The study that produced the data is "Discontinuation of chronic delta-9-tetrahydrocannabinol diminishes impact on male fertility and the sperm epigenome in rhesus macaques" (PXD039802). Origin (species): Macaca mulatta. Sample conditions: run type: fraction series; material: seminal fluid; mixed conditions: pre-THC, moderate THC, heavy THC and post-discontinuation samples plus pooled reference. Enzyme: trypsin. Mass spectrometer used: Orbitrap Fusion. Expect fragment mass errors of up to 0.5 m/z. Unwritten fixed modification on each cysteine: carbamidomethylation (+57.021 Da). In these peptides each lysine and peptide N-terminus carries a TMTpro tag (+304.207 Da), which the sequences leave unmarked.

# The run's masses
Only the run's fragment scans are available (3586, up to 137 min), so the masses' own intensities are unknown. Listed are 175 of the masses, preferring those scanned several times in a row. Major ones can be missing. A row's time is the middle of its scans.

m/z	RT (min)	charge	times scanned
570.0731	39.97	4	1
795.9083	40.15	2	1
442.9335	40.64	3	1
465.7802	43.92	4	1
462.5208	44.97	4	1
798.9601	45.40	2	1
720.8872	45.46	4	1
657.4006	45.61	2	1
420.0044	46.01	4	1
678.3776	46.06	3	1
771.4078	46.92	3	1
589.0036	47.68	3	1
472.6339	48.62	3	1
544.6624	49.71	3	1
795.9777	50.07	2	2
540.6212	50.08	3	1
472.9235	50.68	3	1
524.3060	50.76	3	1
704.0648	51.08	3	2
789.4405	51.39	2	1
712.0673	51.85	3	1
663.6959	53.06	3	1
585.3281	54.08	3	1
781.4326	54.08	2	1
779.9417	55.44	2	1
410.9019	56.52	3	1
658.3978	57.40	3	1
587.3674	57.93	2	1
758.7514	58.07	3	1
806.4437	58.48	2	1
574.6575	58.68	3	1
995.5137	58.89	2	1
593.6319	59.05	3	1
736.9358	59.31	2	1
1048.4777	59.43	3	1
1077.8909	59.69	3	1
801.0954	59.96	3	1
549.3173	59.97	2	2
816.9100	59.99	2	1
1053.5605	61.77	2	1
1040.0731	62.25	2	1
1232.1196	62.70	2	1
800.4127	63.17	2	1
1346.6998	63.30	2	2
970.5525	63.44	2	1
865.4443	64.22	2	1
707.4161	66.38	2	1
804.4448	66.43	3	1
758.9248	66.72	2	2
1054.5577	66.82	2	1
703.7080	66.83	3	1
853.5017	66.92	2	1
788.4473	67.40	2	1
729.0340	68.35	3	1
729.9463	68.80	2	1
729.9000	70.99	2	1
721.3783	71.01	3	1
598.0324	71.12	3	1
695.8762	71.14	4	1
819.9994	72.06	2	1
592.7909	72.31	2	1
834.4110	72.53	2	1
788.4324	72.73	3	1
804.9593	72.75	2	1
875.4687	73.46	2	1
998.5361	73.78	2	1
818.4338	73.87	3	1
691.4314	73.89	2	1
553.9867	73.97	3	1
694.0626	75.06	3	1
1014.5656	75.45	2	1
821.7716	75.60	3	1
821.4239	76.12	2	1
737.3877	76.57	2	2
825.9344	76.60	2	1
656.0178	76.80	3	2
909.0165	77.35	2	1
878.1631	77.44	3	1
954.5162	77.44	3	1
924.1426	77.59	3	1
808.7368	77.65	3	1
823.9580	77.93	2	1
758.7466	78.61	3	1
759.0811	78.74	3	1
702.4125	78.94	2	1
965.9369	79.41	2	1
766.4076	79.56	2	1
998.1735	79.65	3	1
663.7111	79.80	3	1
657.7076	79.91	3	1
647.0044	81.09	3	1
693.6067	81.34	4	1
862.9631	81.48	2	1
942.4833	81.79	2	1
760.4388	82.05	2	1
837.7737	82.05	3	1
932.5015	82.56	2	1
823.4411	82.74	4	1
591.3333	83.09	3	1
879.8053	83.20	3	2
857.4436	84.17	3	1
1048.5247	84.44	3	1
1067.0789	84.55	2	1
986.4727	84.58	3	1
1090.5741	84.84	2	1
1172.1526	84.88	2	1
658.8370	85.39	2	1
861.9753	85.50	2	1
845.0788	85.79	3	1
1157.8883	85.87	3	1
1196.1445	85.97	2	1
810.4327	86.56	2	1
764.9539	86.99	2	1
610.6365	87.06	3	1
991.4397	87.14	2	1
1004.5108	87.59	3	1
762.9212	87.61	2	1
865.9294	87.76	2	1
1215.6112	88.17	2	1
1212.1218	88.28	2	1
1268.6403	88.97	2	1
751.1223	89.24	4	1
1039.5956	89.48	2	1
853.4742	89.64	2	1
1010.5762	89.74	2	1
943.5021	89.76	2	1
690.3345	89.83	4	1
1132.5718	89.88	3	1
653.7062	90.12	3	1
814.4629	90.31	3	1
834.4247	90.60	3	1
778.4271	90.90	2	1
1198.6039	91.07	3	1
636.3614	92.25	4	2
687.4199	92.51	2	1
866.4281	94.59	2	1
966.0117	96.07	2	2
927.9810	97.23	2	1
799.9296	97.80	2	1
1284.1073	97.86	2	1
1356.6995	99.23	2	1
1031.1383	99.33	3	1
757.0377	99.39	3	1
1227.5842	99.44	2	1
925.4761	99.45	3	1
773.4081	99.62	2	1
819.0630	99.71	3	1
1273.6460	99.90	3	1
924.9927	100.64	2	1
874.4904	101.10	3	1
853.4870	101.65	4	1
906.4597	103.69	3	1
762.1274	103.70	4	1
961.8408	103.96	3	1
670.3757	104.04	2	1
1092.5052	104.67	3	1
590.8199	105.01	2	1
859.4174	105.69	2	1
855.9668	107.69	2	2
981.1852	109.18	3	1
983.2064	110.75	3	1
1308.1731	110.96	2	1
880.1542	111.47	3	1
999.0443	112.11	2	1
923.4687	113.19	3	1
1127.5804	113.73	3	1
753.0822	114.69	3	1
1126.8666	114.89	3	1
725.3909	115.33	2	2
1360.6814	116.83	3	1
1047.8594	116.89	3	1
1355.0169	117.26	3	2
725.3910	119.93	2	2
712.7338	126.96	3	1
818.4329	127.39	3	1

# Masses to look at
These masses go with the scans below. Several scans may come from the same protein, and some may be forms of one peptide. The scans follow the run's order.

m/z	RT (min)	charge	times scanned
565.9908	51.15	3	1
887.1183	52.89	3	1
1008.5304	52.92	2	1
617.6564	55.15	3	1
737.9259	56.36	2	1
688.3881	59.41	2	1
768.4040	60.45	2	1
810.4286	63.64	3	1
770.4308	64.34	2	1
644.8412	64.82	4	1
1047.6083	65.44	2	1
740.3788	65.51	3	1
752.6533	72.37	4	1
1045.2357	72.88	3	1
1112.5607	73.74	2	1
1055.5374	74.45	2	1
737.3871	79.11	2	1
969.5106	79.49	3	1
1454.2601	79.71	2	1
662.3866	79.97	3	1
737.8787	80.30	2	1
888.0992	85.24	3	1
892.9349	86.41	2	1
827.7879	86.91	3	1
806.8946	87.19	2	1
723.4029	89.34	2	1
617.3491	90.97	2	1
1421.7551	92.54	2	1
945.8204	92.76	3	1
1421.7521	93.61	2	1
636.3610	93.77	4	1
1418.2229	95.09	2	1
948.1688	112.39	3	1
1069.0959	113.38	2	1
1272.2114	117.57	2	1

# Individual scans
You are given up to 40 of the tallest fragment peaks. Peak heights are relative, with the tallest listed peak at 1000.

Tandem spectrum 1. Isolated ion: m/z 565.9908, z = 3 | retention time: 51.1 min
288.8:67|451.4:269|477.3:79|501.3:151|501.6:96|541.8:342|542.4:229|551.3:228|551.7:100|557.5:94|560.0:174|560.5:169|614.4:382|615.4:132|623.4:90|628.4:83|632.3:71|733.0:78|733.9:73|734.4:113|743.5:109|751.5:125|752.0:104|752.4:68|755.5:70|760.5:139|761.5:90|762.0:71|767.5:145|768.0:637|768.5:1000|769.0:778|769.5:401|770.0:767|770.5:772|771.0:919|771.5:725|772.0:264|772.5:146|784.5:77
ID: RDITYEYK
How sure: very likely, 90%
From: Protein-glutamine gamma-glutamyltransferase 4 (TGM4, A0A5F8AHV0)
Ions assigned:
y2+: 614.4
b6++: 541.8
y1+: 451.4
y2+ M+1: 615.4
y3+: 743.5
b7++: 623.4
b5++: 477.3
b2++: 288.8

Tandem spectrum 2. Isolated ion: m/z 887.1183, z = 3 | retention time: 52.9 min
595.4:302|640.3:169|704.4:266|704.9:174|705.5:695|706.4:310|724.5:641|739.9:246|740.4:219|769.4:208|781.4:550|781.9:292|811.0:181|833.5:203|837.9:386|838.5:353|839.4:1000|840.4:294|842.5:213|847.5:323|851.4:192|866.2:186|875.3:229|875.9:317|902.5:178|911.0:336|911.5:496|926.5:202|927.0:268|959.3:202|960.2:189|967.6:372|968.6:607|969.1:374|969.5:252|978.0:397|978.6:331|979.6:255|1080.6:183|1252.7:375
ID: TPSDHHNWQATLQN[+0.9840]ESGK
How sure: likely, 80%
Runners-up: TPSDHHNWQATLQ[+0.9840]NESGK (long shot, 15%)
These differ only in where the modification sits.
From: Protein-glutamine gamma-glutamyltransferase 4 (TGM4, A0A5F8AHV0)
Ions assigned (best match):
y5+: 839.4
b4+: 705.5
y4+: 724.5
b14++: 968.6
y14++: 978.0
y9+: 1252.7
y6+: 967.6
b13++: 911.0
b4+ M+1: 706.4
y3+: 595.4
y5+ M+1: 840.4
b9++: 704.4
b10++: 739.9
b5+: 842.5
y7+: 1080.6

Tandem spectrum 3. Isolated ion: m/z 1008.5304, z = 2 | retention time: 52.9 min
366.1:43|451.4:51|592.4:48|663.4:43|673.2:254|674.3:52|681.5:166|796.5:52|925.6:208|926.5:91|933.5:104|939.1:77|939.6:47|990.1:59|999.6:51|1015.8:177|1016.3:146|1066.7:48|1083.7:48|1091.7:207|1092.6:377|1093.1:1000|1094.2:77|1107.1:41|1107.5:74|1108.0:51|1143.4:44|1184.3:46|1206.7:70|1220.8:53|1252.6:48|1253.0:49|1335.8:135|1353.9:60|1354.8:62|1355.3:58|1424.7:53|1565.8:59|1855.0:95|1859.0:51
ID: SVTAFDSAHDTEK
How sure: near certain, 99%
From: Protein-glutamine gamma-glutamyltransferase 4 (TGM4, A0A5F8AHV0)
Ions assigned:
b6+: 925.6
y7+: 1091.7
y3+: 681.5
b10+: 1335.8
y5+: 933.5
b6+ M+1: 926.5
y8+: 1206.7
y9+ M+1: 1354.8
y9+: 1353.9
b12+: 1565.8
y10+: 1424.7
b9+: 1220.8
y4+: 796.5
precursor-H2O++: 999.6
y1+: 451.4
b8+: 1083.7
b3+: 592.4

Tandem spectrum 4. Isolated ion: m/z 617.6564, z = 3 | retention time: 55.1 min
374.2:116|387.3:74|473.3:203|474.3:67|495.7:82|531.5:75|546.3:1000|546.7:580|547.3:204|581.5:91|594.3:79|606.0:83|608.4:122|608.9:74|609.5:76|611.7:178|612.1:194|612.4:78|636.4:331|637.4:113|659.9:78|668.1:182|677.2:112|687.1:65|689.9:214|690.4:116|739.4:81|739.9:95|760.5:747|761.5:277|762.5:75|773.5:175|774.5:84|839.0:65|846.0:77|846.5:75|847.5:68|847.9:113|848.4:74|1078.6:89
ID: ILNDTGCHYVGAAR
How sure: near certain, 99%
From: Protein-glutamine gamma-glutamyltransferase 4 (TGM4, A0A5F8AHV0)
Ions assigned:
y10++: 546.3
b4+: 760.5
y6+: 636.4
b4+ M+1: 761.5
b9++: 689.9
y5+: 473.3
precursor-H2O+++: 612.1
y7+: 773.5
b8++: 608.4
y4+: 374.2
y6+ M+1: 637.4
b7+: 1078.6
y7+ M+1: 774.5
y9++: 495.7
b10++: 739.4
b2+: 531.5
y7++: 387.3
y5+ M+1: 474.3
b13++: 839.0

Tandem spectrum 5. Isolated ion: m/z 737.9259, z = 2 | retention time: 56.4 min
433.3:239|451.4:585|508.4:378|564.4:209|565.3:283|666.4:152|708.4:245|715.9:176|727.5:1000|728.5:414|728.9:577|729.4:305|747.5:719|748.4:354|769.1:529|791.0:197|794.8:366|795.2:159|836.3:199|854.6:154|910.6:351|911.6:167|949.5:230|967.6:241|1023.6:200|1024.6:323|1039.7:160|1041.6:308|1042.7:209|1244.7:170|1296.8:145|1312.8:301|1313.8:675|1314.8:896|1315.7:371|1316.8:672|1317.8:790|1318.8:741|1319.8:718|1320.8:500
ID: METTSIGK
How sure: near certain, 99%
From: Protein-glutamine gamma-glutamyltransferase 4 (TGM4, A0A5F8AHV0)
Ions assigned:
y1+: 451.4
precursor-H2O++: 728.9
y2+: 508.4
y6+: 910.6
b7+: 1024.6
b2+: 565.3
y4+: 708.4
b6+: 967.6
y1-H2O+: 433.3
b6-H2O+: 949.5
y6+ M+1: 911.6
y7+: 1039.7
b3+: 666.4

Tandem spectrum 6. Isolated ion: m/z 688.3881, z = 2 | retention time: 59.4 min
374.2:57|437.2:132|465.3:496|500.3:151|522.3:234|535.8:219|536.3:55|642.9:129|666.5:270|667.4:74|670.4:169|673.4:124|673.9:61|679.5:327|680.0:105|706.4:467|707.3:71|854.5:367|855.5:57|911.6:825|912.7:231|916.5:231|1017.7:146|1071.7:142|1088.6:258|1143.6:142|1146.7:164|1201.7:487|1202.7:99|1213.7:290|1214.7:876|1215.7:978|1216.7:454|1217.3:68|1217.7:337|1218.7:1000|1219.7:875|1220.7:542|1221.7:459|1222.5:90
ID: CGPSPLTAIR
How sure: near certain, 99%
From: Protein-glutamine gamma-glutamyltransferase 4 (TGM4, A0A5F8AHV0)
Ions assigned:
y9+: 911.6
b1+: 465.3
b9+: 1201.7
b4+: 706.4
y8+: 854.5
precursor-H2O++: 679.5
b8+: 1088.6
b2+: 522.3
y9+ M+1: 912.7
b6+: 916.5
y6+: 670.4
b7+: 1017.7
a1+: 437.2
b9+ M+1: 1202.7
b4+ M+1: 707.3
y8+ M+1: 855.5

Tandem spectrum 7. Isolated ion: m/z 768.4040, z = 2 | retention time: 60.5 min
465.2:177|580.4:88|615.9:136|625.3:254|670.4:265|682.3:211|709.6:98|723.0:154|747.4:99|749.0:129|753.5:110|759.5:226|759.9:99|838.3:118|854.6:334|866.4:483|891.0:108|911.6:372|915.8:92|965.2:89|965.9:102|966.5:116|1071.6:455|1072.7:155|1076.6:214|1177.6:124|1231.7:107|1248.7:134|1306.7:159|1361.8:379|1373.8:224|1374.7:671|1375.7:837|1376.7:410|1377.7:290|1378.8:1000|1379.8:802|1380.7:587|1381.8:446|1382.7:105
Against scan 6, this peptide measures about 160.03 Da heavier. Shared peaks include that scan's b1+, y6+, y8+ and y9+. Shifted by that mass: that scan's b2+ to 682.3 (b3+ here), b4+ to 866.4 (b5+ here), b6+ to 1076.6 (b7+ here), b7+ to 1177.6 (b8+ here), b8+ to 1248.7 (b9+ here).
ID: CCGPSPLTAIR
How sure: near certain, 99%
From: Protein-glutamine gamma-glutamyltransferase 4 (TGM4, A0A5F8AHV0)
Ions assigned:
b5+: 866.4
y10+: 1071.6
b10+: 1361.8
y9+: 911.6
y8+: 854.6
y6+: 670.4
b2+: 625.3
precursor-H2O++: 759.5
b7+: 1076.6
b3+: 682.3
b1+: 465.2
y10+ M+1: 1072.7
b9+: 1248.7
b8+: 1177.6

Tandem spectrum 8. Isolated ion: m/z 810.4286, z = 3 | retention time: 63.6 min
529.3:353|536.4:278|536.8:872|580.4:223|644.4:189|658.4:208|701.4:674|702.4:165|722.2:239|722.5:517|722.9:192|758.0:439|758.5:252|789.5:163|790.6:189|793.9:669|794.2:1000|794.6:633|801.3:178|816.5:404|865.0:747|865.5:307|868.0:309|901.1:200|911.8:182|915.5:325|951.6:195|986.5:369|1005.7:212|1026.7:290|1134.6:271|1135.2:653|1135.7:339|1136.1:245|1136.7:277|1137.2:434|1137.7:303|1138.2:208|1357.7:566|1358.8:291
ID: KGYDGWQAVDATPQER
How sure: near certain, 99%
From: Protein-glutamine gamma-glutamyltransferase 4 (TGM4, A0A5F8AHV0)
Ions assigned:
b4++: 536.8
b10++: 865.0
y6+: 701.4
b2+: 794.6
y12+: 1357.7
b7++: 722.5
b8++: 758.0
y7+: 816.5
y9+: 986.5
y4+: 529.3
y8+: 915.5
y12+ M+1: 1358.8
b6++: 658.4
y6+ M+1: 702.4

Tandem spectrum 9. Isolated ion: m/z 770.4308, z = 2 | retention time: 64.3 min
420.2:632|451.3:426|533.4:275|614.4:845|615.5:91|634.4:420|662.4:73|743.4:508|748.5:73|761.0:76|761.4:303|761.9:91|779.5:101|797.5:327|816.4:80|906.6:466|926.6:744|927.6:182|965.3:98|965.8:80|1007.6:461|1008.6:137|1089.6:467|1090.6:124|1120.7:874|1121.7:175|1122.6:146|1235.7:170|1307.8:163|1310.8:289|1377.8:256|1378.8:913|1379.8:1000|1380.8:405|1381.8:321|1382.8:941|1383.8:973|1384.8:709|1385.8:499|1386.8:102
Against scan 1, this peptide measures about 156.10 Da lighter. The peaks in common include that scan's y1+, y2+ and y3+.
ID: DITYEYK
How sure: near certain, 99%
From: Protein-glutamine gamma-glutamyltransferase 4 (TGM4, A0A5F8AHV0)
Ions assigned:
y6+: 1120.7
y2+: 614.4
b5+: 926.6
b1+: 420.2
y3+: 743.4
b6+: 1089.6
y4+: 906.6
y5+: 1007.6
y1+: 451.3
b3+: 634.4
b4+: 797.5
precursor-H2O++: 761.4
b2+: 533.4
b5+ M+1: 927.6
y6+ M+1: 1121.7
y5+ M+1: 1008.6
b6+ M+1: 1090.6
b4-H2O+: 779.5
y2+ M+1: 615.5

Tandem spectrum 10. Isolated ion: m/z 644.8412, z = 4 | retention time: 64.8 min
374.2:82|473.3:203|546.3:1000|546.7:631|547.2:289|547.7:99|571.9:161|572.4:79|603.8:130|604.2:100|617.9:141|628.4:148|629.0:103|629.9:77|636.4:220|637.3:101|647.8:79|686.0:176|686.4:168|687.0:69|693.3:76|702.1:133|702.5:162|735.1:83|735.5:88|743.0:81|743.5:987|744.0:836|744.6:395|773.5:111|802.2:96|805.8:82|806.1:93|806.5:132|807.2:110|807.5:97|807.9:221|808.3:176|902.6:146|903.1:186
Relative to scan 4, the neutral mass is about 725.39 Da heavier. Shared peaks include scan 4's y4+, y5+, y6+, y7+ and y10++.
ID: KEYILN[+0.9840]DTGCHYVGAAR
How sure: very likely, 95%
From: Protein-glutamine gamma-glutamyltransferase 4 (TGM4, A0A5F8AHV0)
Ions assigned:
y10++: 546.3
b7++: 743.5
y6+: 636.4
y5+: 473.3
b6++: 686.0
b4++: 571.9
b5++: 628.4
b10++: 902.6
y11++: 603.8
y7+: 773.5
y6+ M+1: 637.3
y4+: 374.2
b11+++: 647.8

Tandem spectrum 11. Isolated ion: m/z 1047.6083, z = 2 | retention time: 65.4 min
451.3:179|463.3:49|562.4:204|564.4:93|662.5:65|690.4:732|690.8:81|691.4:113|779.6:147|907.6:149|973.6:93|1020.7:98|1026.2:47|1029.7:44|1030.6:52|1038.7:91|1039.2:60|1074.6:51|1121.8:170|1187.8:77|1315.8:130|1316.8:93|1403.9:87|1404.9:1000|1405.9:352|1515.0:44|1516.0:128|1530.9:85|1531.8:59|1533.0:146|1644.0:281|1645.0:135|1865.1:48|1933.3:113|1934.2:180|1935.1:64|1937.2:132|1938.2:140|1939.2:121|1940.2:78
ID: GTVQPGETIQSQIK
How sure: near certain, 99%
From: Protein-glutamine gamma-glutamyltransferase 4 (TGM4, A0A5F8AHV0)
Ions assigned:
y10+: 1404.9
b4+: 690.4
y10+ M+1: 1405.9
b13+: 1644.0
b3+: 562.4
y1+: 451.3
y7+: 1121.8
y5+: 907.6
y4+: 779.6
y11+: 1533.0
b13+ M+1: 1645.0
b10+: 1315.8
y11-NH3+: 1516.0
y6+: 1020.7
y2+: 564.4
b10+ M+1: 1316.8
b7+: 973.6
precursor-H2O++: 1038.7
b12+: 1530.9
b9+: 1187.8
a4+: 662.5
b12+ M+1: 1531.8
b8+: 1074.6
b2+: 463.3
y11-H2O+: 1515.0

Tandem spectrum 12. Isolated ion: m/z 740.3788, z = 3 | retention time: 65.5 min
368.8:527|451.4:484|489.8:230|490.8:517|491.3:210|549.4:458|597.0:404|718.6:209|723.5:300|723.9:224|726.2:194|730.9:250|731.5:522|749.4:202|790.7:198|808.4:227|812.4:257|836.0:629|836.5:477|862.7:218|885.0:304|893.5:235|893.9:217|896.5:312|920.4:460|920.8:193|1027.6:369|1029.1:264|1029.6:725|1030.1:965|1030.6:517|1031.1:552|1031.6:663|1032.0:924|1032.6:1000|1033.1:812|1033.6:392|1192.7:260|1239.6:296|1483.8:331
ID: EDTVFMPDEDERK
How sure: near certain, 99%
From: Protein-glutamine gamma-glutamyltransferase 4 (TGM4, A0A5F8AHV0)
Ions assigned:
y11++: 836.0
y3++: 368.8
b4-H2O+: 731.5
y5++: 490.8
y1+: 451.4
b2+: 549.4
y7++: 597.0
b6+: 1027.6
b10+: 1483.8
b5+: 896.5
b12++: 885.0
b8+: 1239.6
y7+: 1192.7
y12++: 893.5
b4+: 749.4

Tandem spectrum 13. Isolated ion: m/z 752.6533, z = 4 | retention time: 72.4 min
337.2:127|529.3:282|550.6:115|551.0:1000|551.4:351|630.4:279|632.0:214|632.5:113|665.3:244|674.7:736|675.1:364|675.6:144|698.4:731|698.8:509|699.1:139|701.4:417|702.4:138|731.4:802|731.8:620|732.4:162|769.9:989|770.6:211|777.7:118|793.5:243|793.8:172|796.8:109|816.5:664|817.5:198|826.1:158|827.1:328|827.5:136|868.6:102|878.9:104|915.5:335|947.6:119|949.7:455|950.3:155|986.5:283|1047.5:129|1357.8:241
Compared with scan 8, this peptide measures about 578.32 Da heavier. The peaks in common include scan 8's y4+, y6+, y7+, y8+, y9+ and y12+. Shifted by that mass, divided by the ion's charge: scan 8's b4++ to 826.1 (b9++ here), b6++ to 947.6 (b11++ here), b8++ to 1047.5 (b13++ here).
ID: RPDLPKGYDGWQAVDATPQER
How sure: near certain, 99%
From: Protein-glutamine gamma-glutamyltransferase 4 (TGM4, A0A5F8AHV0)
Ions assigned:
b15+++: 769.9
b14+++: 731.4
b13+++: 698.4
y7+: 816.5
y6+: 701.4
b12+++: 675.1
y8+: 915.5
y9+: 986.5
y4+: 529.3
y5+: 630.4
y12+: 1357.8
y7+ M+1: 817.5
b16+++: 793.8
b9++: 826.1
y6+ M+1: 702.4
b17+++: 827.5
b13++: 1047.5
b3++: 337.2
b11++: 947.6

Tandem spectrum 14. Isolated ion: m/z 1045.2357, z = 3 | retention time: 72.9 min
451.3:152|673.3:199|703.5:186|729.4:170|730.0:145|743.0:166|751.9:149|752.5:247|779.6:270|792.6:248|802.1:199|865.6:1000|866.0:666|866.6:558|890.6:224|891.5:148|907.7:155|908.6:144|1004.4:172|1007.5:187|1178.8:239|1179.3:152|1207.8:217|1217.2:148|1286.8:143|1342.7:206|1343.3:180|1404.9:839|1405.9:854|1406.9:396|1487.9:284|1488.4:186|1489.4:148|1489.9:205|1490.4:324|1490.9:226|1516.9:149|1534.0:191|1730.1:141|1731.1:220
Compared with scan 11, the neutral mass is about 1039.48 Da heavier. Shared peaks include that scan's y1+, y4+, y5+ and y10+. Shifted by that mass: that scan's b4+ to 1730.1 (b14+ here).
ID: GISSLQTSEHGTVQPGETIQSQIK
How sure: very likely, 90%
From: Protein-glutamine gamma-glutamyltransferase 4 (TGM4, A0A5F8AHV0)
Ions assigned:
b14++: 865.6
y10+ M+1: 1405.9
y10+: 1404.9
y4+: 779.6
b13-H2O++: 792.6
b6+: 890.6
b9+: 1207.8
b10++: 673.3
b17++: 1007.5
b12-H2O++ or y18-H2O+++: 743.0
y5+: 907.7
y1+: 451.3
b12++: 751.9
b6+ M+1: 891.5
y21++: 1286.8
b14+: 1730.1

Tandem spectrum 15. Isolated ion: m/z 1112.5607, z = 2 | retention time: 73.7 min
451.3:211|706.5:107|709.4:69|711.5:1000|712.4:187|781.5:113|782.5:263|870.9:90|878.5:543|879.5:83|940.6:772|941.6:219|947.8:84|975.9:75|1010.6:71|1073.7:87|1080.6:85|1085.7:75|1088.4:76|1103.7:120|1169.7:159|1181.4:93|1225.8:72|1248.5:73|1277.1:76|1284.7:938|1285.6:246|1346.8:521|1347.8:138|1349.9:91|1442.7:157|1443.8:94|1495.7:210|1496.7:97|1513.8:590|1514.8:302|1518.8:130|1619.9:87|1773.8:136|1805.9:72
ID: NWTGDYQDGTAPYK
How sure: near certain, 99%
From: Protein-glutamine gamma-glutamyltransferase 4 (TGM4, A0A5F8AHV0)
Ions assigned:
y3+: 711.5
b8+: 1284.7
y6+: 940.6
b11+: 1513.8
b5+: 878.5
y9+: 1346.8
b11+ M+1: 1514.8
y4+: 782.5
b8+ M+1: 1285.6
y6+ M+1: 941.6
y1+: 451.3
b11-H2O+: 1495.7
y3+ M+1: 712.4
b7+: 1169.7
b10+: 1442.7
y9+ M+1: 1347.8
b13+: 1773.8
y11+: 1518.8
precursor-H2O++: 1103.7
b3+: 706.5
y12+: 1619.9
b5+ M+1: 879.5
y13+: 1805.9

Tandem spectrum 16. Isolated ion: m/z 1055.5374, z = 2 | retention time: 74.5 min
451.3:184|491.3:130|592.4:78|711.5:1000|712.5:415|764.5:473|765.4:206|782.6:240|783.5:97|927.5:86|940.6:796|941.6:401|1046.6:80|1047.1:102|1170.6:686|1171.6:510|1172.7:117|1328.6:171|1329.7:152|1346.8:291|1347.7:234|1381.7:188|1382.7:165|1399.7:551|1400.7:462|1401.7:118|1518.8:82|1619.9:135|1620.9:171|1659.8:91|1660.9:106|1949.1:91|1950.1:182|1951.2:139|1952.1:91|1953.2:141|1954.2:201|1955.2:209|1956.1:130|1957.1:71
Compared with scan 15, the neutral mass is about 114.05 Da lighter. Recurring here: that scan's y1+, y3+, y4+, y6+, y9+, y11+ and y12+. Moved by the same mass: scan 15's b3+ to 592.4 (b2+ here), b5+ to 764.5 (b4+ here), b8+ to 1170.6 (b7+ here), b10+ to 1328.6 (b9+ here), b11+ to 1399.7 (b10+ here).
ID: WTGDYQDGTAPYK
How sure: near certain, 99%
From: Protein-glutamine gamma-glutamyltransferase 4 (TGM4, A0A5F8AHV0)
Ions assigned:
y3+: 711.5
y6+: 940.6
b7+: 1170.6
b10+: 1399.7
b7+ M+1: 1171.6
b4+: 764.5
b10+ M+1: 1400.7
y3+ M+1: 712.5
y6+ M+1: 941.6
y9+: 1346.8
y4+: 782.6
y9+ M+1: 1347.7
b4+ M+1: 765.4
b10-H2O+: 1381.7
y1+: 451.3
b9+: 1328.6
y12+: 1619.9
b1+: 491.3
b12+ M+1: 1660.9
y4+ M+1: 783.5
b12+: 1659.8
b5+: 927.5
y11+: 1518.8
precursor-H2O++: 1046.6
b2+: 592.4

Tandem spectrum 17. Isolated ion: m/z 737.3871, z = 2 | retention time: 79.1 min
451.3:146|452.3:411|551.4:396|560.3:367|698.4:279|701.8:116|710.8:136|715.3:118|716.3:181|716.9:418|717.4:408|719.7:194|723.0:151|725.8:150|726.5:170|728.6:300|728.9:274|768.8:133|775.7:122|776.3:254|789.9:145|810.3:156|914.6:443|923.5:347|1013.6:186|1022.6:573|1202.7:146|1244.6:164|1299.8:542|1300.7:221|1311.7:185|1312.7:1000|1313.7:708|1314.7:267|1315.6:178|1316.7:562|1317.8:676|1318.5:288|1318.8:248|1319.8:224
ID: FVFSEVNGDR
How sure: near certain, 99%
From: Protein-glutamine gamma-glutamyltransferase 4 (TGM4, A0A5F8AHV0)
Ions assigned:
y9+: 1022.6
b9+: 1299.8
b5+: 914.6
b1+: 452.3
b2+: 551.4
y5+: 560.3
y8+: 923.5
precursor-H2O++: 728.6
b3+: 698.4
y7+: 776.3
b9+ M+1: 1300.7
b6+: 1013.6

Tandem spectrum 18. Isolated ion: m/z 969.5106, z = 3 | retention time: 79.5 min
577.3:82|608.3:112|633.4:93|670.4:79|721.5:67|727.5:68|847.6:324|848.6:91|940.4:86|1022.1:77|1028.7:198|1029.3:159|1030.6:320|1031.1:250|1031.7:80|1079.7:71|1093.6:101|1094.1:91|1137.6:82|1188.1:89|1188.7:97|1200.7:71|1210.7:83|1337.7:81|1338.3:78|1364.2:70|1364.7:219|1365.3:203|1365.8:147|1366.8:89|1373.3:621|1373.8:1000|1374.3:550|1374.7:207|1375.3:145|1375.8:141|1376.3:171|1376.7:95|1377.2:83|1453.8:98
ID: NLTVDTYVNENGEKITNMSR
How sure: near certain, 99%
From: Protein-glutamine gamma-glutamyltransferase 4 (TGM4, A0A5F8AHV0)
Ions assigned:
b5+: 847.6
y15++: 1030.6
y5+: 608.3
b14++ or b7-H2O+: 1093.6
y10+ or b10+: 1453.8
b3+: 633.4
b5+ M+1: 848.6
y18++: 1188.1
b8+: 1210.7
y17++: 1137.6
y7++: 577.3
y9++: 670.4
b16++: 1200.7
y6+: 721.5

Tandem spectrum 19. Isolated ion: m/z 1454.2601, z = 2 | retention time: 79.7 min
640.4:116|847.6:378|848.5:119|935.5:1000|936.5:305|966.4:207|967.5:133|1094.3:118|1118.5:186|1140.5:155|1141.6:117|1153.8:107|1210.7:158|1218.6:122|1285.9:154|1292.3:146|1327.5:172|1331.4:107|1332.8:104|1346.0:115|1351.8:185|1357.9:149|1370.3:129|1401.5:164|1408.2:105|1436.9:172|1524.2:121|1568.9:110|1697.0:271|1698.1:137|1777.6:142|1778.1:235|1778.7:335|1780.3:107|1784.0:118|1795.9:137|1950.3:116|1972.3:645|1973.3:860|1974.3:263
ID: NLTVDTYVNENGEKITNMSR selected as M+1
How sure: toss-up, 50%
Runners-up: NLTVDTYVNEN[+0.9840]GEKITNMSR (long shot, 5%)
The extra dalton could be deamidation or an isotope peak.
From: Protein-glutamine gamma-glutamyltransferase 4 (TGM4, A0A5F8AHV0), if the peptide is right
Ions assigned (best match):
b5+: 847.6
y12+: 1697.0
y10-NH3+ or b10-NH3+: 1436.9
b8+: 1210.7
y13+: 1795.9
y12+ M+1: 1698.1
b5+ M+1: 848.5
y7+: 1153.8

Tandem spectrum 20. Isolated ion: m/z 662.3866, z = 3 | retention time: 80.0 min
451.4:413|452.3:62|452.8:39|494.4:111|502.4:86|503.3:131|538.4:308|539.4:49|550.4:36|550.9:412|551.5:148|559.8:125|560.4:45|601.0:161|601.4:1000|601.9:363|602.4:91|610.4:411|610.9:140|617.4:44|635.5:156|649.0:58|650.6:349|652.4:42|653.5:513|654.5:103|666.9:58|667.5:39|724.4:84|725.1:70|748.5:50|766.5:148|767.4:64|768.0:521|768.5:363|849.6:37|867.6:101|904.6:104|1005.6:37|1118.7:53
ID: GQVSEVTLTLDSK
How sure: near certain, 99%
From: Protein-glutamine gamma-glutamyltransferase 4 (TGM4, A0A5F8AHV0)
Ions assigned:
b9-H2O++: 601.4
b12++: 768.0
y3+: 653.5
y1+: 451.4
b8-H2O++: 550.9
b9++: 610.4
y2+: 538.4
y3-H2O+: 635.5
y4+: 766.5
b7++: 503.3
b8++: 559.8
b7-H2O++: 494.4
b6+: 904.6
y3+ M+1: 654.5
y5+: 867.6
b11++: 724.4
y4+ M+1: 767.4
y1+ M+1: 452.3
b10++: 666.9
b8+: 1118.7
y2+ M+1: 539.4
b6++: 452.8
b7+: 1005.6
y5-H2O+: 849.6

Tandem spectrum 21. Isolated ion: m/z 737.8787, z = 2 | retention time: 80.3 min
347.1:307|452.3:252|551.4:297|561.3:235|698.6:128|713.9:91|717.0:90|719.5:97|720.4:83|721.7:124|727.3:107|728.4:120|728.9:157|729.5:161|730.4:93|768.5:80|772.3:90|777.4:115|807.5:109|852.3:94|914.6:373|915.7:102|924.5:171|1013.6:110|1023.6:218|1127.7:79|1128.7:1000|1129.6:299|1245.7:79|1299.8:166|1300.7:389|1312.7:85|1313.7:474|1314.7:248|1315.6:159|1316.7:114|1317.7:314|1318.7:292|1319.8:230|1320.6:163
Compared with scan 17, this peptide measures about 0.98 Da heavier. The peaks in common include scan 17's b1+, b2+, b3+, b5+ and b6+.
ID: FVFSEVN[+0.9840]GDR
How sure: near certain, 99%
From: Protein-glutamine gamma-glutamyltransferase 4 (TGM4, A0A5F8AHV0)
Ions assigned:
b7+: 1128.7
b9+: 1300.7
b5+: 914.6
y3+: 347.1
b7+ M+1: 1129.6
b2+: 551.4
b1+: 452.3
y5+: 561.3
y9+: 1023.6
y8+: 924.5
precursor-H2O++: 728.9
b3+: 698.6
y7+: 777.4
b6+: 1013.6
b5+ M+1: 915.7
b4-NH3+: 768.5

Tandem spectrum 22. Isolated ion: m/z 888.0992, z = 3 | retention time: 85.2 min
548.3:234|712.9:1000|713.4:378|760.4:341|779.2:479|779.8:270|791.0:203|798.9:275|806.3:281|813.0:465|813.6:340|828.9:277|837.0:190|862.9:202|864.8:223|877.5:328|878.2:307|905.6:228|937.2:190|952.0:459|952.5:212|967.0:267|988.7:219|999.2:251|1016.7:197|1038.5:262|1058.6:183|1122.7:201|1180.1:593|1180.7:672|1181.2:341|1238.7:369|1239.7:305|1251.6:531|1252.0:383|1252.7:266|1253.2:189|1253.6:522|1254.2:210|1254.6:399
ID: PWCKEDTVFMPDEDER
How sure: likely, 80%
From: Protein-glutamine gamma-glutamyltransferase 4 (TGM4, A0A5F8AHV0), if the peptide is right
Ions assigned:
b6++: 712.9
b14++: 1180.1
b8++: 813.0
b10++: 952.0
y10+: 1238.7
y6+: 760.4
y10+ M+1: 1239.7
y8+: 1038.5
y4+: 548.3

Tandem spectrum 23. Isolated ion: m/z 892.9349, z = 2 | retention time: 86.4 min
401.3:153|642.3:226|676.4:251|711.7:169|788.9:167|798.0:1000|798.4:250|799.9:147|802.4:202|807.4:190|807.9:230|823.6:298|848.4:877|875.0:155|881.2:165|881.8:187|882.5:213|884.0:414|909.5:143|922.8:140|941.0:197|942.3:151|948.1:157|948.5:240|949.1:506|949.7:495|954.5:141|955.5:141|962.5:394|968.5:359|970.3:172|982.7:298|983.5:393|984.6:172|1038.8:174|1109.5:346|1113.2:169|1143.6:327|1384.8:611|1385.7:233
ID: SQGVFCCGPSPLTA
How sure: very likely, 90%
From: Protein-glutamine gamma-glutamyltransferase 4 (TGM4, A0A5F8AHV0)
Ions assigned:
b10+: 1384.8
precursor-H2O++: 884.0
y9+: 962.5
b6+: 983.5
y10+: 1109.5
b7+: 1143.6
b5+: 823.6
b4+: 676.4
b10+ M+1: 1385.7
y7+: 642.3
y8+: 802.4
b6+ M+1: 984.6
y4+: 401.3

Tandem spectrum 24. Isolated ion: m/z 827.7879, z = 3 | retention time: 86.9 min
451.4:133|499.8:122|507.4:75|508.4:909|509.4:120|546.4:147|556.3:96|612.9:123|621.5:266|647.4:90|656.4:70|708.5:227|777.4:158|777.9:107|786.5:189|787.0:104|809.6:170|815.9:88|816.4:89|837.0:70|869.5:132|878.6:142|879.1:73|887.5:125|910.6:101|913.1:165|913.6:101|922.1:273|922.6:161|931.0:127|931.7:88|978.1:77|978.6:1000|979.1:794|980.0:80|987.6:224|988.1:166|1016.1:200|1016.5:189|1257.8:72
Compared with scan 5, the neutral mass is about 1006.50 Da heavier. The peaks in common include that scan's y1+, y2+, y4+ and y6+.
ID: GQEELHIISMETTSIGK
How sure: near certain, 99%
From: Protein-glutamine gamma-glutamyltransferase 4 (TGM4, A0A5F8AHV0)
Ions assigned:
b15-H2O++: 978.6
y2+: 508.4
b14-H2O++: 922.1
y3+: 621.5
y4+: 708.5
b15++ or y15-H2O++: 987.6
b16++: 1016.1
b11++: 786.5
y5+: 809.6
b13-H2O++: 878.6
y1+: 451.4
b14++: 931.0
b13++: 887.5
b8++: 612.9
b6++: 499.8
y2+ M+1: 509.4
y6+: 910.6
b7++: 556.3
b9-H2O++: 647.4
y9+: 1257.8
b9++: 656.4
b12++: 837.0

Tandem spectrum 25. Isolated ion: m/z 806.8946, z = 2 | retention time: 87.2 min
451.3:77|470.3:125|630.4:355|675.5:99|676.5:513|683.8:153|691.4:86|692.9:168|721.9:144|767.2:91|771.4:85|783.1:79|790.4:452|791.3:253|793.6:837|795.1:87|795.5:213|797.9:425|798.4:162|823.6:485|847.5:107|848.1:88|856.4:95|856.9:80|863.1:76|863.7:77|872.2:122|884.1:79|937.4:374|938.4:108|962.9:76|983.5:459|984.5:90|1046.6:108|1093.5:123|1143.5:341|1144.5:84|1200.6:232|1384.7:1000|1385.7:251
Against scan 23, the neutral mass is about 172.08 Da lighter. Recurring here: scan 23's b4+, b5+, b6+, b7+ and b10+. Shifted by that mass: that scan's y7+ to 470.3 (y5+ here), y8+ to 630.4 (y6+ here), y9+ to 790.4 (y7+ here), y10+ to 937.4 (y8+ here).
ID: SQGVFCCGPSPL
How sure: near certain, 99%
From: Protein-glutamine gamma-glutamyltransferase 4 (TGM4, A0A5F8AHV0)
Ions assigned:
b10+: 1384.7
b4+: 676.5
b5+: 823.6
b6+: 983.5
y7+: 790.4
precursor-H2O++: 797.9
y8+: 937.4
y6+: 630.4
b7+: 1143.5
y7+ M+1: 791.3
b10+ M+1: 1385.7
b8+: 1200.6
a5+: 795.5
y5+: 470.3
y10+: 1093.5
y8+ M+1: 938.4
b6+ M+1: 984.5
b7+ M+1: 1144.5

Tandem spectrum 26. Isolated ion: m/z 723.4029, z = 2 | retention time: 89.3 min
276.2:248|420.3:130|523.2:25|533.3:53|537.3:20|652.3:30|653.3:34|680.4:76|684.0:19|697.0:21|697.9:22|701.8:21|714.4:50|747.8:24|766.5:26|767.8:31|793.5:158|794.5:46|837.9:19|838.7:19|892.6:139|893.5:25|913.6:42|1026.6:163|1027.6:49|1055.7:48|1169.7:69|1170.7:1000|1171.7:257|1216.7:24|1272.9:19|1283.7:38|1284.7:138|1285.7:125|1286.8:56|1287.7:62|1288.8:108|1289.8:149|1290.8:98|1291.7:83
ID: DIFIVYDTR
How sure: near certain, 99%
From: Protein-glutamine gamma-glutamyltransferase 4 (TGM4, A0A5F8AHV0)
Ions assigned:
b7+: 1170.7
b7+ M+1: 1171.7
y2+: 276.2
y8+: 1026.6
b4+: 793.5
b5+: 892.6
b1+: 420.3
b3+: 680.4
b2+: 533.3
precursor-H2O++: 714.4
y8+ M+1: 1027.6
b6+: 1055.7
b4+ M+1: 794.5
y7+: 913.6
y5+: 653.3
a3+: 652.3
y6+: 766.5
b5+ M+1: 893.5
y4-NH3+: 537.3

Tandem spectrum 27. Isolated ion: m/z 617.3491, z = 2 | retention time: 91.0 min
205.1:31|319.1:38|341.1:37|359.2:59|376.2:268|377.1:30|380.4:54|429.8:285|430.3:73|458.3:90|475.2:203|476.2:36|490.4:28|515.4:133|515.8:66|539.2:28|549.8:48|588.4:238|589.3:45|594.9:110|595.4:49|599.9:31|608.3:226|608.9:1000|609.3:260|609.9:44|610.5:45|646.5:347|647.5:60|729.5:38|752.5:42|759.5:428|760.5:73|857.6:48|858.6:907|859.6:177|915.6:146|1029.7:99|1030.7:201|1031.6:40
ID: GQGVLVGNW
How sure: near certain, 99%
From: Protein-glutamine gamma-glutamyltransferase 4 (TGM4, A0A5F8AHV0)
Ions assigned:
b6+: 858.6
b5+: 759.5
b4+: 646.5
y3+: 376.2
y5+: 588.4
precursor-H2O++: 608.3
y4+: 475.2
b6+ M+1: 859.6
b7+: 915.6
b8+: 1029.7
y4-NH3+: 458.3
b5+ M+1: 760.5
b4+ M+1: 647.5
y3-NH3+: 359.2
y5+ M+1: 589.3
y2+: 319.1
y4+ M+1: 476.2
y1+: 205.1
y3+ M+1: 377.1
b2+: 490.4

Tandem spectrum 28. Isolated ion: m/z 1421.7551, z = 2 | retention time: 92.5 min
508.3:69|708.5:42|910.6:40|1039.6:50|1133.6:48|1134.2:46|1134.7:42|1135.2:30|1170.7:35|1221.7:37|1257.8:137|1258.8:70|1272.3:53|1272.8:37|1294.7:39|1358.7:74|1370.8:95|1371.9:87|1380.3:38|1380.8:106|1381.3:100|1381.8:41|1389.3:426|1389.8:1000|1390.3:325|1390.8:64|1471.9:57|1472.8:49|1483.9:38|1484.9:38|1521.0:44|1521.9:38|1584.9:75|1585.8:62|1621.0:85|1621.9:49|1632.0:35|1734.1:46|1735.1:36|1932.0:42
ID: M[+15.9949]VNGQEELHIISMETTSIGK selected as M+1
How sure: near certain, 99%
From: Protein-glutamine gamma-glutamyltransferase 4 (TGM4, A0A5F8AHV0)
Ions assigned:
y9+: 1257.8
y10+: 1370.8
y10+ M+1: 1371.9
y12+: 1621.0
b11+: 1584.9
b9+: 1358.7
y9+ M+1: 1258.8
y2+: 508.3
b11+ M+1: 1585.8
b10+: 1471.9
y7+: 1039.6
y12+ M+1: 1621.9
b10+ M+1: 1472.8
y13+: 1734.1
y4+: 708.5
b14+: 1932.0
y6+: 910.6
y11+: 1483.9
y11+ M+1: 1484.9
b8+: 1221.7
y13+ M+1: 1735.1
y8+: 1170.7

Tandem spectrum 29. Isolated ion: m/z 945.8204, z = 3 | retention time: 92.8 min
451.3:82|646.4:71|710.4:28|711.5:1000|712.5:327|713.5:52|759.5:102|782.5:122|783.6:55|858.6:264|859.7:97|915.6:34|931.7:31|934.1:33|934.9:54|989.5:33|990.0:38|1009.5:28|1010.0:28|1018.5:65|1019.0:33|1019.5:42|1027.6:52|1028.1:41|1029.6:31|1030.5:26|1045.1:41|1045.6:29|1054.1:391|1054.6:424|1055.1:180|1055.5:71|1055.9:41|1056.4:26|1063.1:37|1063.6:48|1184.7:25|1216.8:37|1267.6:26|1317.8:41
Relative to scan 15, the neutral mass is about 611.33 Da heavier. The peaks in common include that scan's y1+, y3+ and y4+. Shifted by that mass: that scan's b3+ to 1317.8 (b10+ here).
ID: GQGVLVGN[+0.9840]WTGDYQDGTAPYK
How sure: likely, 70%
Runners-up: GQGVLVGNWTGDYQ[+0.9840]DGTAPYK (long shot, 20%)
These differ only in where the modification sits.
From: Protein-glutamine gamma-glutamyltransferase 4 (TGM4, A0A5F8AHV0)
Ions assigned (best match):
y3+: 711.5
b18-H2O++: 1054.1
y3+ M+1: 712.5
b6+: 858.6
y4+: 782.5
b5+: 759.5
b6+ M+1: 859.7
y1+: 451.3
b4+: 646.4
b17-H2O++: 1018.5
y4+ M+1: 783.6
b17++: 1027.6
b10+: 1317.8
b18++: 1063.1
b9+: 1216.8
b7+: 915.6
y15++: 989.5

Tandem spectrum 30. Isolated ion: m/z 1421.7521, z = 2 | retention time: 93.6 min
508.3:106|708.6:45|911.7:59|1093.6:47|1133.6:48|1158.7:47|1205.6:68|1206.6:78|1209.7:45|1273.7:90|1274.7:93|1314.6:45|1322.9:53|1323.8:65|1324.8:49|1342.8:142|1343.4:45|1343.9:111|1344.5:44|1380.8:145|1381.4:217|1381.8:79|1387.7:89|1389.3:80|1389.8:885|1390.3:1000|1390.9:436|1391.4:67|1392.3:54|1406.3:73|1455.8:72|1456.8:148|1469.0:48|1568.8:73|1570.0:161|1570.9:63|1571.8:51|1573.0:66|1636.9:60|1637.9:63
ID: MVNGQEELHIISM[+15.9949]ETTSIGK selected as M+1
How sure: likely, 65%
Runners-up: MVN[+0.9840]GQEELHIISM[+15.9949]ETTSIGK (long shot, 20%)
The extra dalton could be deamidation or an isotope peak.
From: Protein-glutamine gamma-glutamyltransferase 4 (TGM4, A0A5F8AHV0)
Ions assigned (best match):
b9+: 1342.8
y2+: 508.3
y9+: 1273.7
b11+: 1568.8
b10+: 1455.8
b8+: 1205.6
y12+: 1636.9
y4+: 708.6
a9+: 1314.6

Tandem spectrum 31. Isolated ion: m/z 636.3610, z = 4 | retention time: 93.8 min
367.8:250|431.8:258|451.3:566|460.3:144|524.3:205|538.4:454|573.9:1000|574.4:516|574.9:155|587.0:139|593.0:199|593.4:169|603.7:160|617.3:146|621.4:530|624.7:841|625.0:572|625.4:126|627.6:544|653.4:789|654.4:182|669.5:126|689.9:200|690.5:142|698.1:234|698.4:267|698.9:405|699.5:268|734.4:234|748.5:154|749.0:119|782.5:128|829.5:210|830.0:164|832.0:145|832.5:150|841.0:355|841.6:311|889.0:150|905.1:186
Against scan 20, this peptide measures about 557.28 Da heavier. Shared peaks include that scan's y1+, y2+ and y3+. Moved by the same mass, divided by the ion's charge: scan 20's b9++ to 889.0 (b14++ here).
ID: TSQIQGQVSEVTLTLDSK
How sure: very likely, 90%
From: Protein-glutamine gamma-glutamyltransferase 4 (TGM4, A0A5F8AHV0)
Ions assigned:
y3+: 653.4
y1+: 451.3
b3+: 621.4
y2+: 538.4
y10++: 698.9
y13++: 841.0
b4+: 734.4
b13-H2O++: 829.5
y14++: 905.1
y3+ M+1: 654.4
a3+: 593.4
y11++ or y4-H2O+: 748.5
b14++: 889.0
b9++: 617.3

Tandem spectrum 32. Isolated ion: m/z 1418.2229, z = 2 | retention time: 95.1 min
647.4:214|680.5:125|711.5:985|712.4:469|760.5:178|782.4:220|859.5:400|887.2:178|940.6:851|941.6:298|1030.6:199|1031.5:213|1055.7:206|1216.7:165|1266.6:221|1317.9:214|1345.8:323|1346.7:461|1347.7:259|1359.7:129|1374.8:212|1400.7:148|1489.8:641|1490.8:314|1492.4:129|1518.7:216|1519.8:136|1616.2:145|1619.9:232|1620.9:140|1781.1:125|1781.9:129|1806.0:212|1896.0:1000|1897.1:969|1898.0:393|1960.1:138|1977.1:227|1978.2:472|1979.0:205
Relative to scan 15, this peptide measures about 611.32 Da heavier. Recurring here: scan 15's y3+, y4+, y6+, y9+, y11+, y12+ and y13+. Shifted by that mass: that scan's b3+ to 1317.9 (b10+ here), b5+ to 1489.8 (b12+ here), b8+ to 1896.0 (b15+ here).
ID: GQ[+0.9840]GVLVGNWTGDYQDGTAPYK
How sure: very likely, 90%
From: Protein-glutamine gamma-glutamyltransferase 4 (TGM4, A0A5F8AHV0)
Ions assigned:
b15+: 1896.0
y3+: 711.5
b15+ M+1: 1897.1
y6+: 940.6
b12+: 1489.8
y3+ M+1: 712.4
y9+: 1346.7
b6+: 859.5
b12+ M+1: 1490.8
y6+ M+1: 941.6
y9+ M+1: 1347.7
y12+: 1619.9
y15+: 1977.1
y4+: 782.4
y11+: 1518.7
b4+: 647.4
b10+: 1317.9
b11+: 1374.8
y13+: 1806.0
y7+: 1055.7
b8+: 1030.6
b5+: 760.5
b9+: 1216.7
y12+ M+1: 1620.9
y11+ M+1: 1519.8

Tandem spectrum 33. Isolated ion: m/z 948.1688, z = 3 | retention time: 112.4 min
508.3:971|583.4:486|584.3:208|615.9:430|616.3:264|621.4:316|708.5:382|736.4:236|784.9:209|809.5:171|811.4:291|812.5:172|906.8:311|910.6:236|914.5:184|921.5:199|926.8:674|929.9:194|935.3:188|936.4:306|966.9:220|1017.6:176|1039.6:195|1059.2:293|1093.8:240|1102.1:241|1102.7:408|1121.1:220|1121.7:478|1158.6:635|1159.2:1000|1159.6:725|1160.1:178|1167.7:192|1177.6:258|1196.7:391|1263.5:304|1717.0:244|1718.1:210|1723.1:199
Compared with scan 24, this peptide measures about 361.14 Da heavier. The peaks in common include that scan's y2+, y3+, y4+, y5+ and y6+. Moved by the same mass, divided by the ion's charge: scan 24's b11++ to 966.9 (b14++ here), b12++ to 1017.6 (b15++ here), b16++ to 1196.7 (b19++ here).
ID: MVN[+0.9840]GQEELHIISM[+15.9949]ETTSIGK
How sure: toss-up, 55%
Runners-up: M[+15.9949]VN[+0.9840]GQEELHIISMETTSIGK (long shot, 10%)
These differ only in where the modification sits.
From: Protein-glutamine gamma-glutamyltransferase 4 (TGM4, A0A5F8AHV0), if the peptide is right
Ions assigned (best match):
b18-H2O++: 1159.2
y2+: 508.3
b17-H2O++: 1102.7
b19++: 1196.7
y4+: 708.5
y3+: 621.4
b16-H2O++: 1059.2
y6+: 910.6
b14++: 966.9
y7+: 1039.6
b15++: 1017.6
y5+: 809.5

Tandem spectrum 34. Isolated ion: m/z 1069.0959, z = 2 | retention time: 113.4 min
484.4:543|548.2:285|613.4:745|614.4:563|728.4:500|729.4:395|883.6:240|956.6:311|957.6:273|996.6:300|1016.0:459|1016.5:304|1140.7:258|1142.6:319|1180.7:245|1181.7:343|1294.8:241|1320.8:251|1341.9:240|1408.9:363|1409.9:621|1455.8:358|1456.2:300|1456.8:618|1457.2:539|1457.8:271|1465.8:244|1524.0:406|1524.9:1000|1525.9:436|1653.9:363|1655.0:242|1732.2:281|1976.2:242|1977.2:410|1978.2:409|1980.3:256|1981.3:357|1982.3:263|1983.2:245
ID: TYIN[+0.9840]SLAILDDEPVIR
How sure: toss-up, 55%
From: Protein-glutamine gamma-glutamyltransferase 4 (TGM4, A0A5F8AHV0), if the peptide is right
Ions assigned:
b11+: 1524.9
y5+: 613.4
b10+: 1409.9
y4+: 484.4
y6+: 728.4
b11+ M+1: 1525.9
b12+: 1653.9
y13+: 1455.8
b8+: 1181.7
y8+: 956.6
y15+: 1732.2
y10+: 1140.7
b12+ M+1: 1655.0
b9+: 1294.8

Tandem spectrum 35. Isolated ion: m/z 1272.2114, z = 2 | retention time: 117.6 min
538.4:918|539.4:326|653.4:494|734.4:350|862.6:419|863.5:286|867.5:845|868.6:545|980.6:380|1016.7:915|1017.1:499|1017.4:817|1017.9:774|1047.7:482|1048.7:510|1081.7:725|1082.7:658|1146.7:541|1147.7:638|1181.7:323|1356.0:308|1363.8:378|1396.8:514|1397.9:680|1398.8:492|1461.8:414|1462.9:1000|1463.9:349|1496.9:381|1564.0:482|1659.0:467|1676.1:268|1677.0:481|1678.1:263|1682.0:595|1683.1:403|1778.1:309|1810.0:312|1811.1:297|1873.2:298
ID: TSQIQGQ[+0.9840]VSEVTLTLDSK
How sure: long shot, 35%
Runners-up: TSQIQ[+0.9840]GQVSEVTLTLDSK (long shot, 10%)
These differ only in where the modification sits.
From: Protein-glutamine gamma-glutamyltransferase 4 (TGM4, A0A5F8AHV0), if the peptide is right
Ions assigned (best match):
b11+: 1462.9
y2+: 538.4
y5+: 867.5
y7+: 1081.7
b8+: 1147.7
y13+: 1682.0
y5+ M+1: 868.6
y10+: 1396.8
b7+: 1048.7
y3+: 653.4
b12+: 1564.0
b13+: 1677.0
b5+: 862.6
y13+ M+1: 1683.1
y6+: 980.6
b10+: 1363.8
b4+: 734.4
b11+ M+1: 1463.9
y2+ M+1: 539.4
y14+: 1810.0
b14+: 1778.1
b15-H2O+: 1873.2
y14+ M+1: 1811.1
b5+ M+1: 863.5
b13+ M+1: 1678.1

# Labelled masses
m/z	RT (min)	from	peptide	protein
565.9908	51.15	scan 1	RDITYEYK	TGM4
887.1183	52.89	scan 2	TPSDHHNWQATLQN[+0.9840]ESGK (site uncertain)	TGM4
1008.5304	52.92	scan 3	SVTAFDSAHDTEK	TGM4
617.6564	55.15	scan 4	ILNDTGCHYVGAAR	TGM4
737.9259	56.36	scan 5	METTSIGK	TGM4
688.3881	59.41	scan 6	CGPSPLTAIR	TGM4
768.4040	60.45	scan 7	CCGPSPLTAIR	TGM4
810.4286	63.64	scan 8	KGYDGWQAVDATPQER	TGM4
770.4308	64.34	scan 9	DITYEYK	TGM4
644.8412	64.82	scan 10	KEYILN[+0.9840]DTGCHYVGAAR	TGM4
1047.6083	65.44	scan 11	GTVQPGETIQSQIK	TGM4
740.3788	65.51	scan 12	EDTVFMPDEDERK	TGM4
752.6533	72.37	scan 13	RPDLPKGYDGWQAVDATPQER	TGM4
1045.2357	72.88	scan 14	GISSLQTSEHGTVQPGETIQSQIK	TGM4
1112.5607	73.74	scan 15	NWTGDYQDGTAPYK	TGM4
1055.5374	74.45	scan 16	WTGDYQDGTAPYK	TGM4
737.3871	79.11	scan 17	FVFSEVNGDR	TGM4
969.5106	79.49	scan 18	NLTVDTYVNENGEKITNMSR	TGM4
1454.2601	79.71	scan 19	NLTVDTYVNENGEKITNMSR selected as M+1 (uncertain)	TGM4, if the peptide is right
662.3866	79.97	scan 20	GQVSEVTLTLDSK	TGM4
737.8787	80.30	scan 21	FVFSEVN[+0.9840]GDR	TGM4
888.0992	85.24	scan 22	PWCKEDTVFMPDEDER (uncertain)	TGM4, if the peptide is right
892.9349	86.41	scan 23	SQGVFCCGPSPLTA	TGM4
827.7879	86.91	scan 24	GQEELHIISMETTSIGK	TGM4
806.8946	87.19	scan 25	SQGVFCCGPSPL	TGM4
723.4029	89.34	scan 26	DIFIVYDTR	TGM4
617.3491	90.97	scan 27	GQGVLVGNW	TGM4
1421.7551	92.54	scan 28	M[+15.9949]VNGQEELHIISMETTSIGK selected as M+1	TGM4
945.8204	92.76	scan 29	GQGVLVGN[+0.9840]WTGDYQDGTAPYK (site uncertain)	TGM4
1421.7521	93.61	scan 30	MVNGQEELHIISM[+15.9949]ETTSIGK selected as M+1 (uncertain)	TGM4
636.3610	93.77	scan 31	TSQIQGQVSEVTLTLDSK	TGM4
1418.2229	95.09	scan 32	GQ[+0.9840]GVLVGNWTGDYQDGTAPYK	TGM4
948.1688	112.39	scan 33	MVN[+0.9840]GQEELHIISM[+15.9949]ETTSIGK (uncertain)	TGM4, if the peptide is right
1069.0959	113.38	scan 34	TYIN[+0.9840]SLAILDDEPVIR (uncertain)	TGM4, if the peptide is right
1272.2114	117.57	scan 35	TSQIQGQ[+0.9840]VSEVTLTLDSK (only a guess)	TGM4, if the peptide is right

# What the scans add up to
- Scans 1, 2, 3, 4, 5, 6, 7, 8, 9, 10, 11, 12, 13, 14, 15, 16, 17, 18, 20, 21, 23, 24, 25, 26, 27, 28, 29, 30, 31 and 32: 27 peptides of Protein-glutamine gamma-glutamyltransferase 4 (TGM4, A0A5F8AHV0). These scans cover residues 82-99, 144-172, 225-245, 288-320, 336-372, 375-393, 400-419, 432-439, 529-546 and 628-651 of its 684 residues. Scans 19, 22, 33, 34 and 35 may belong here too.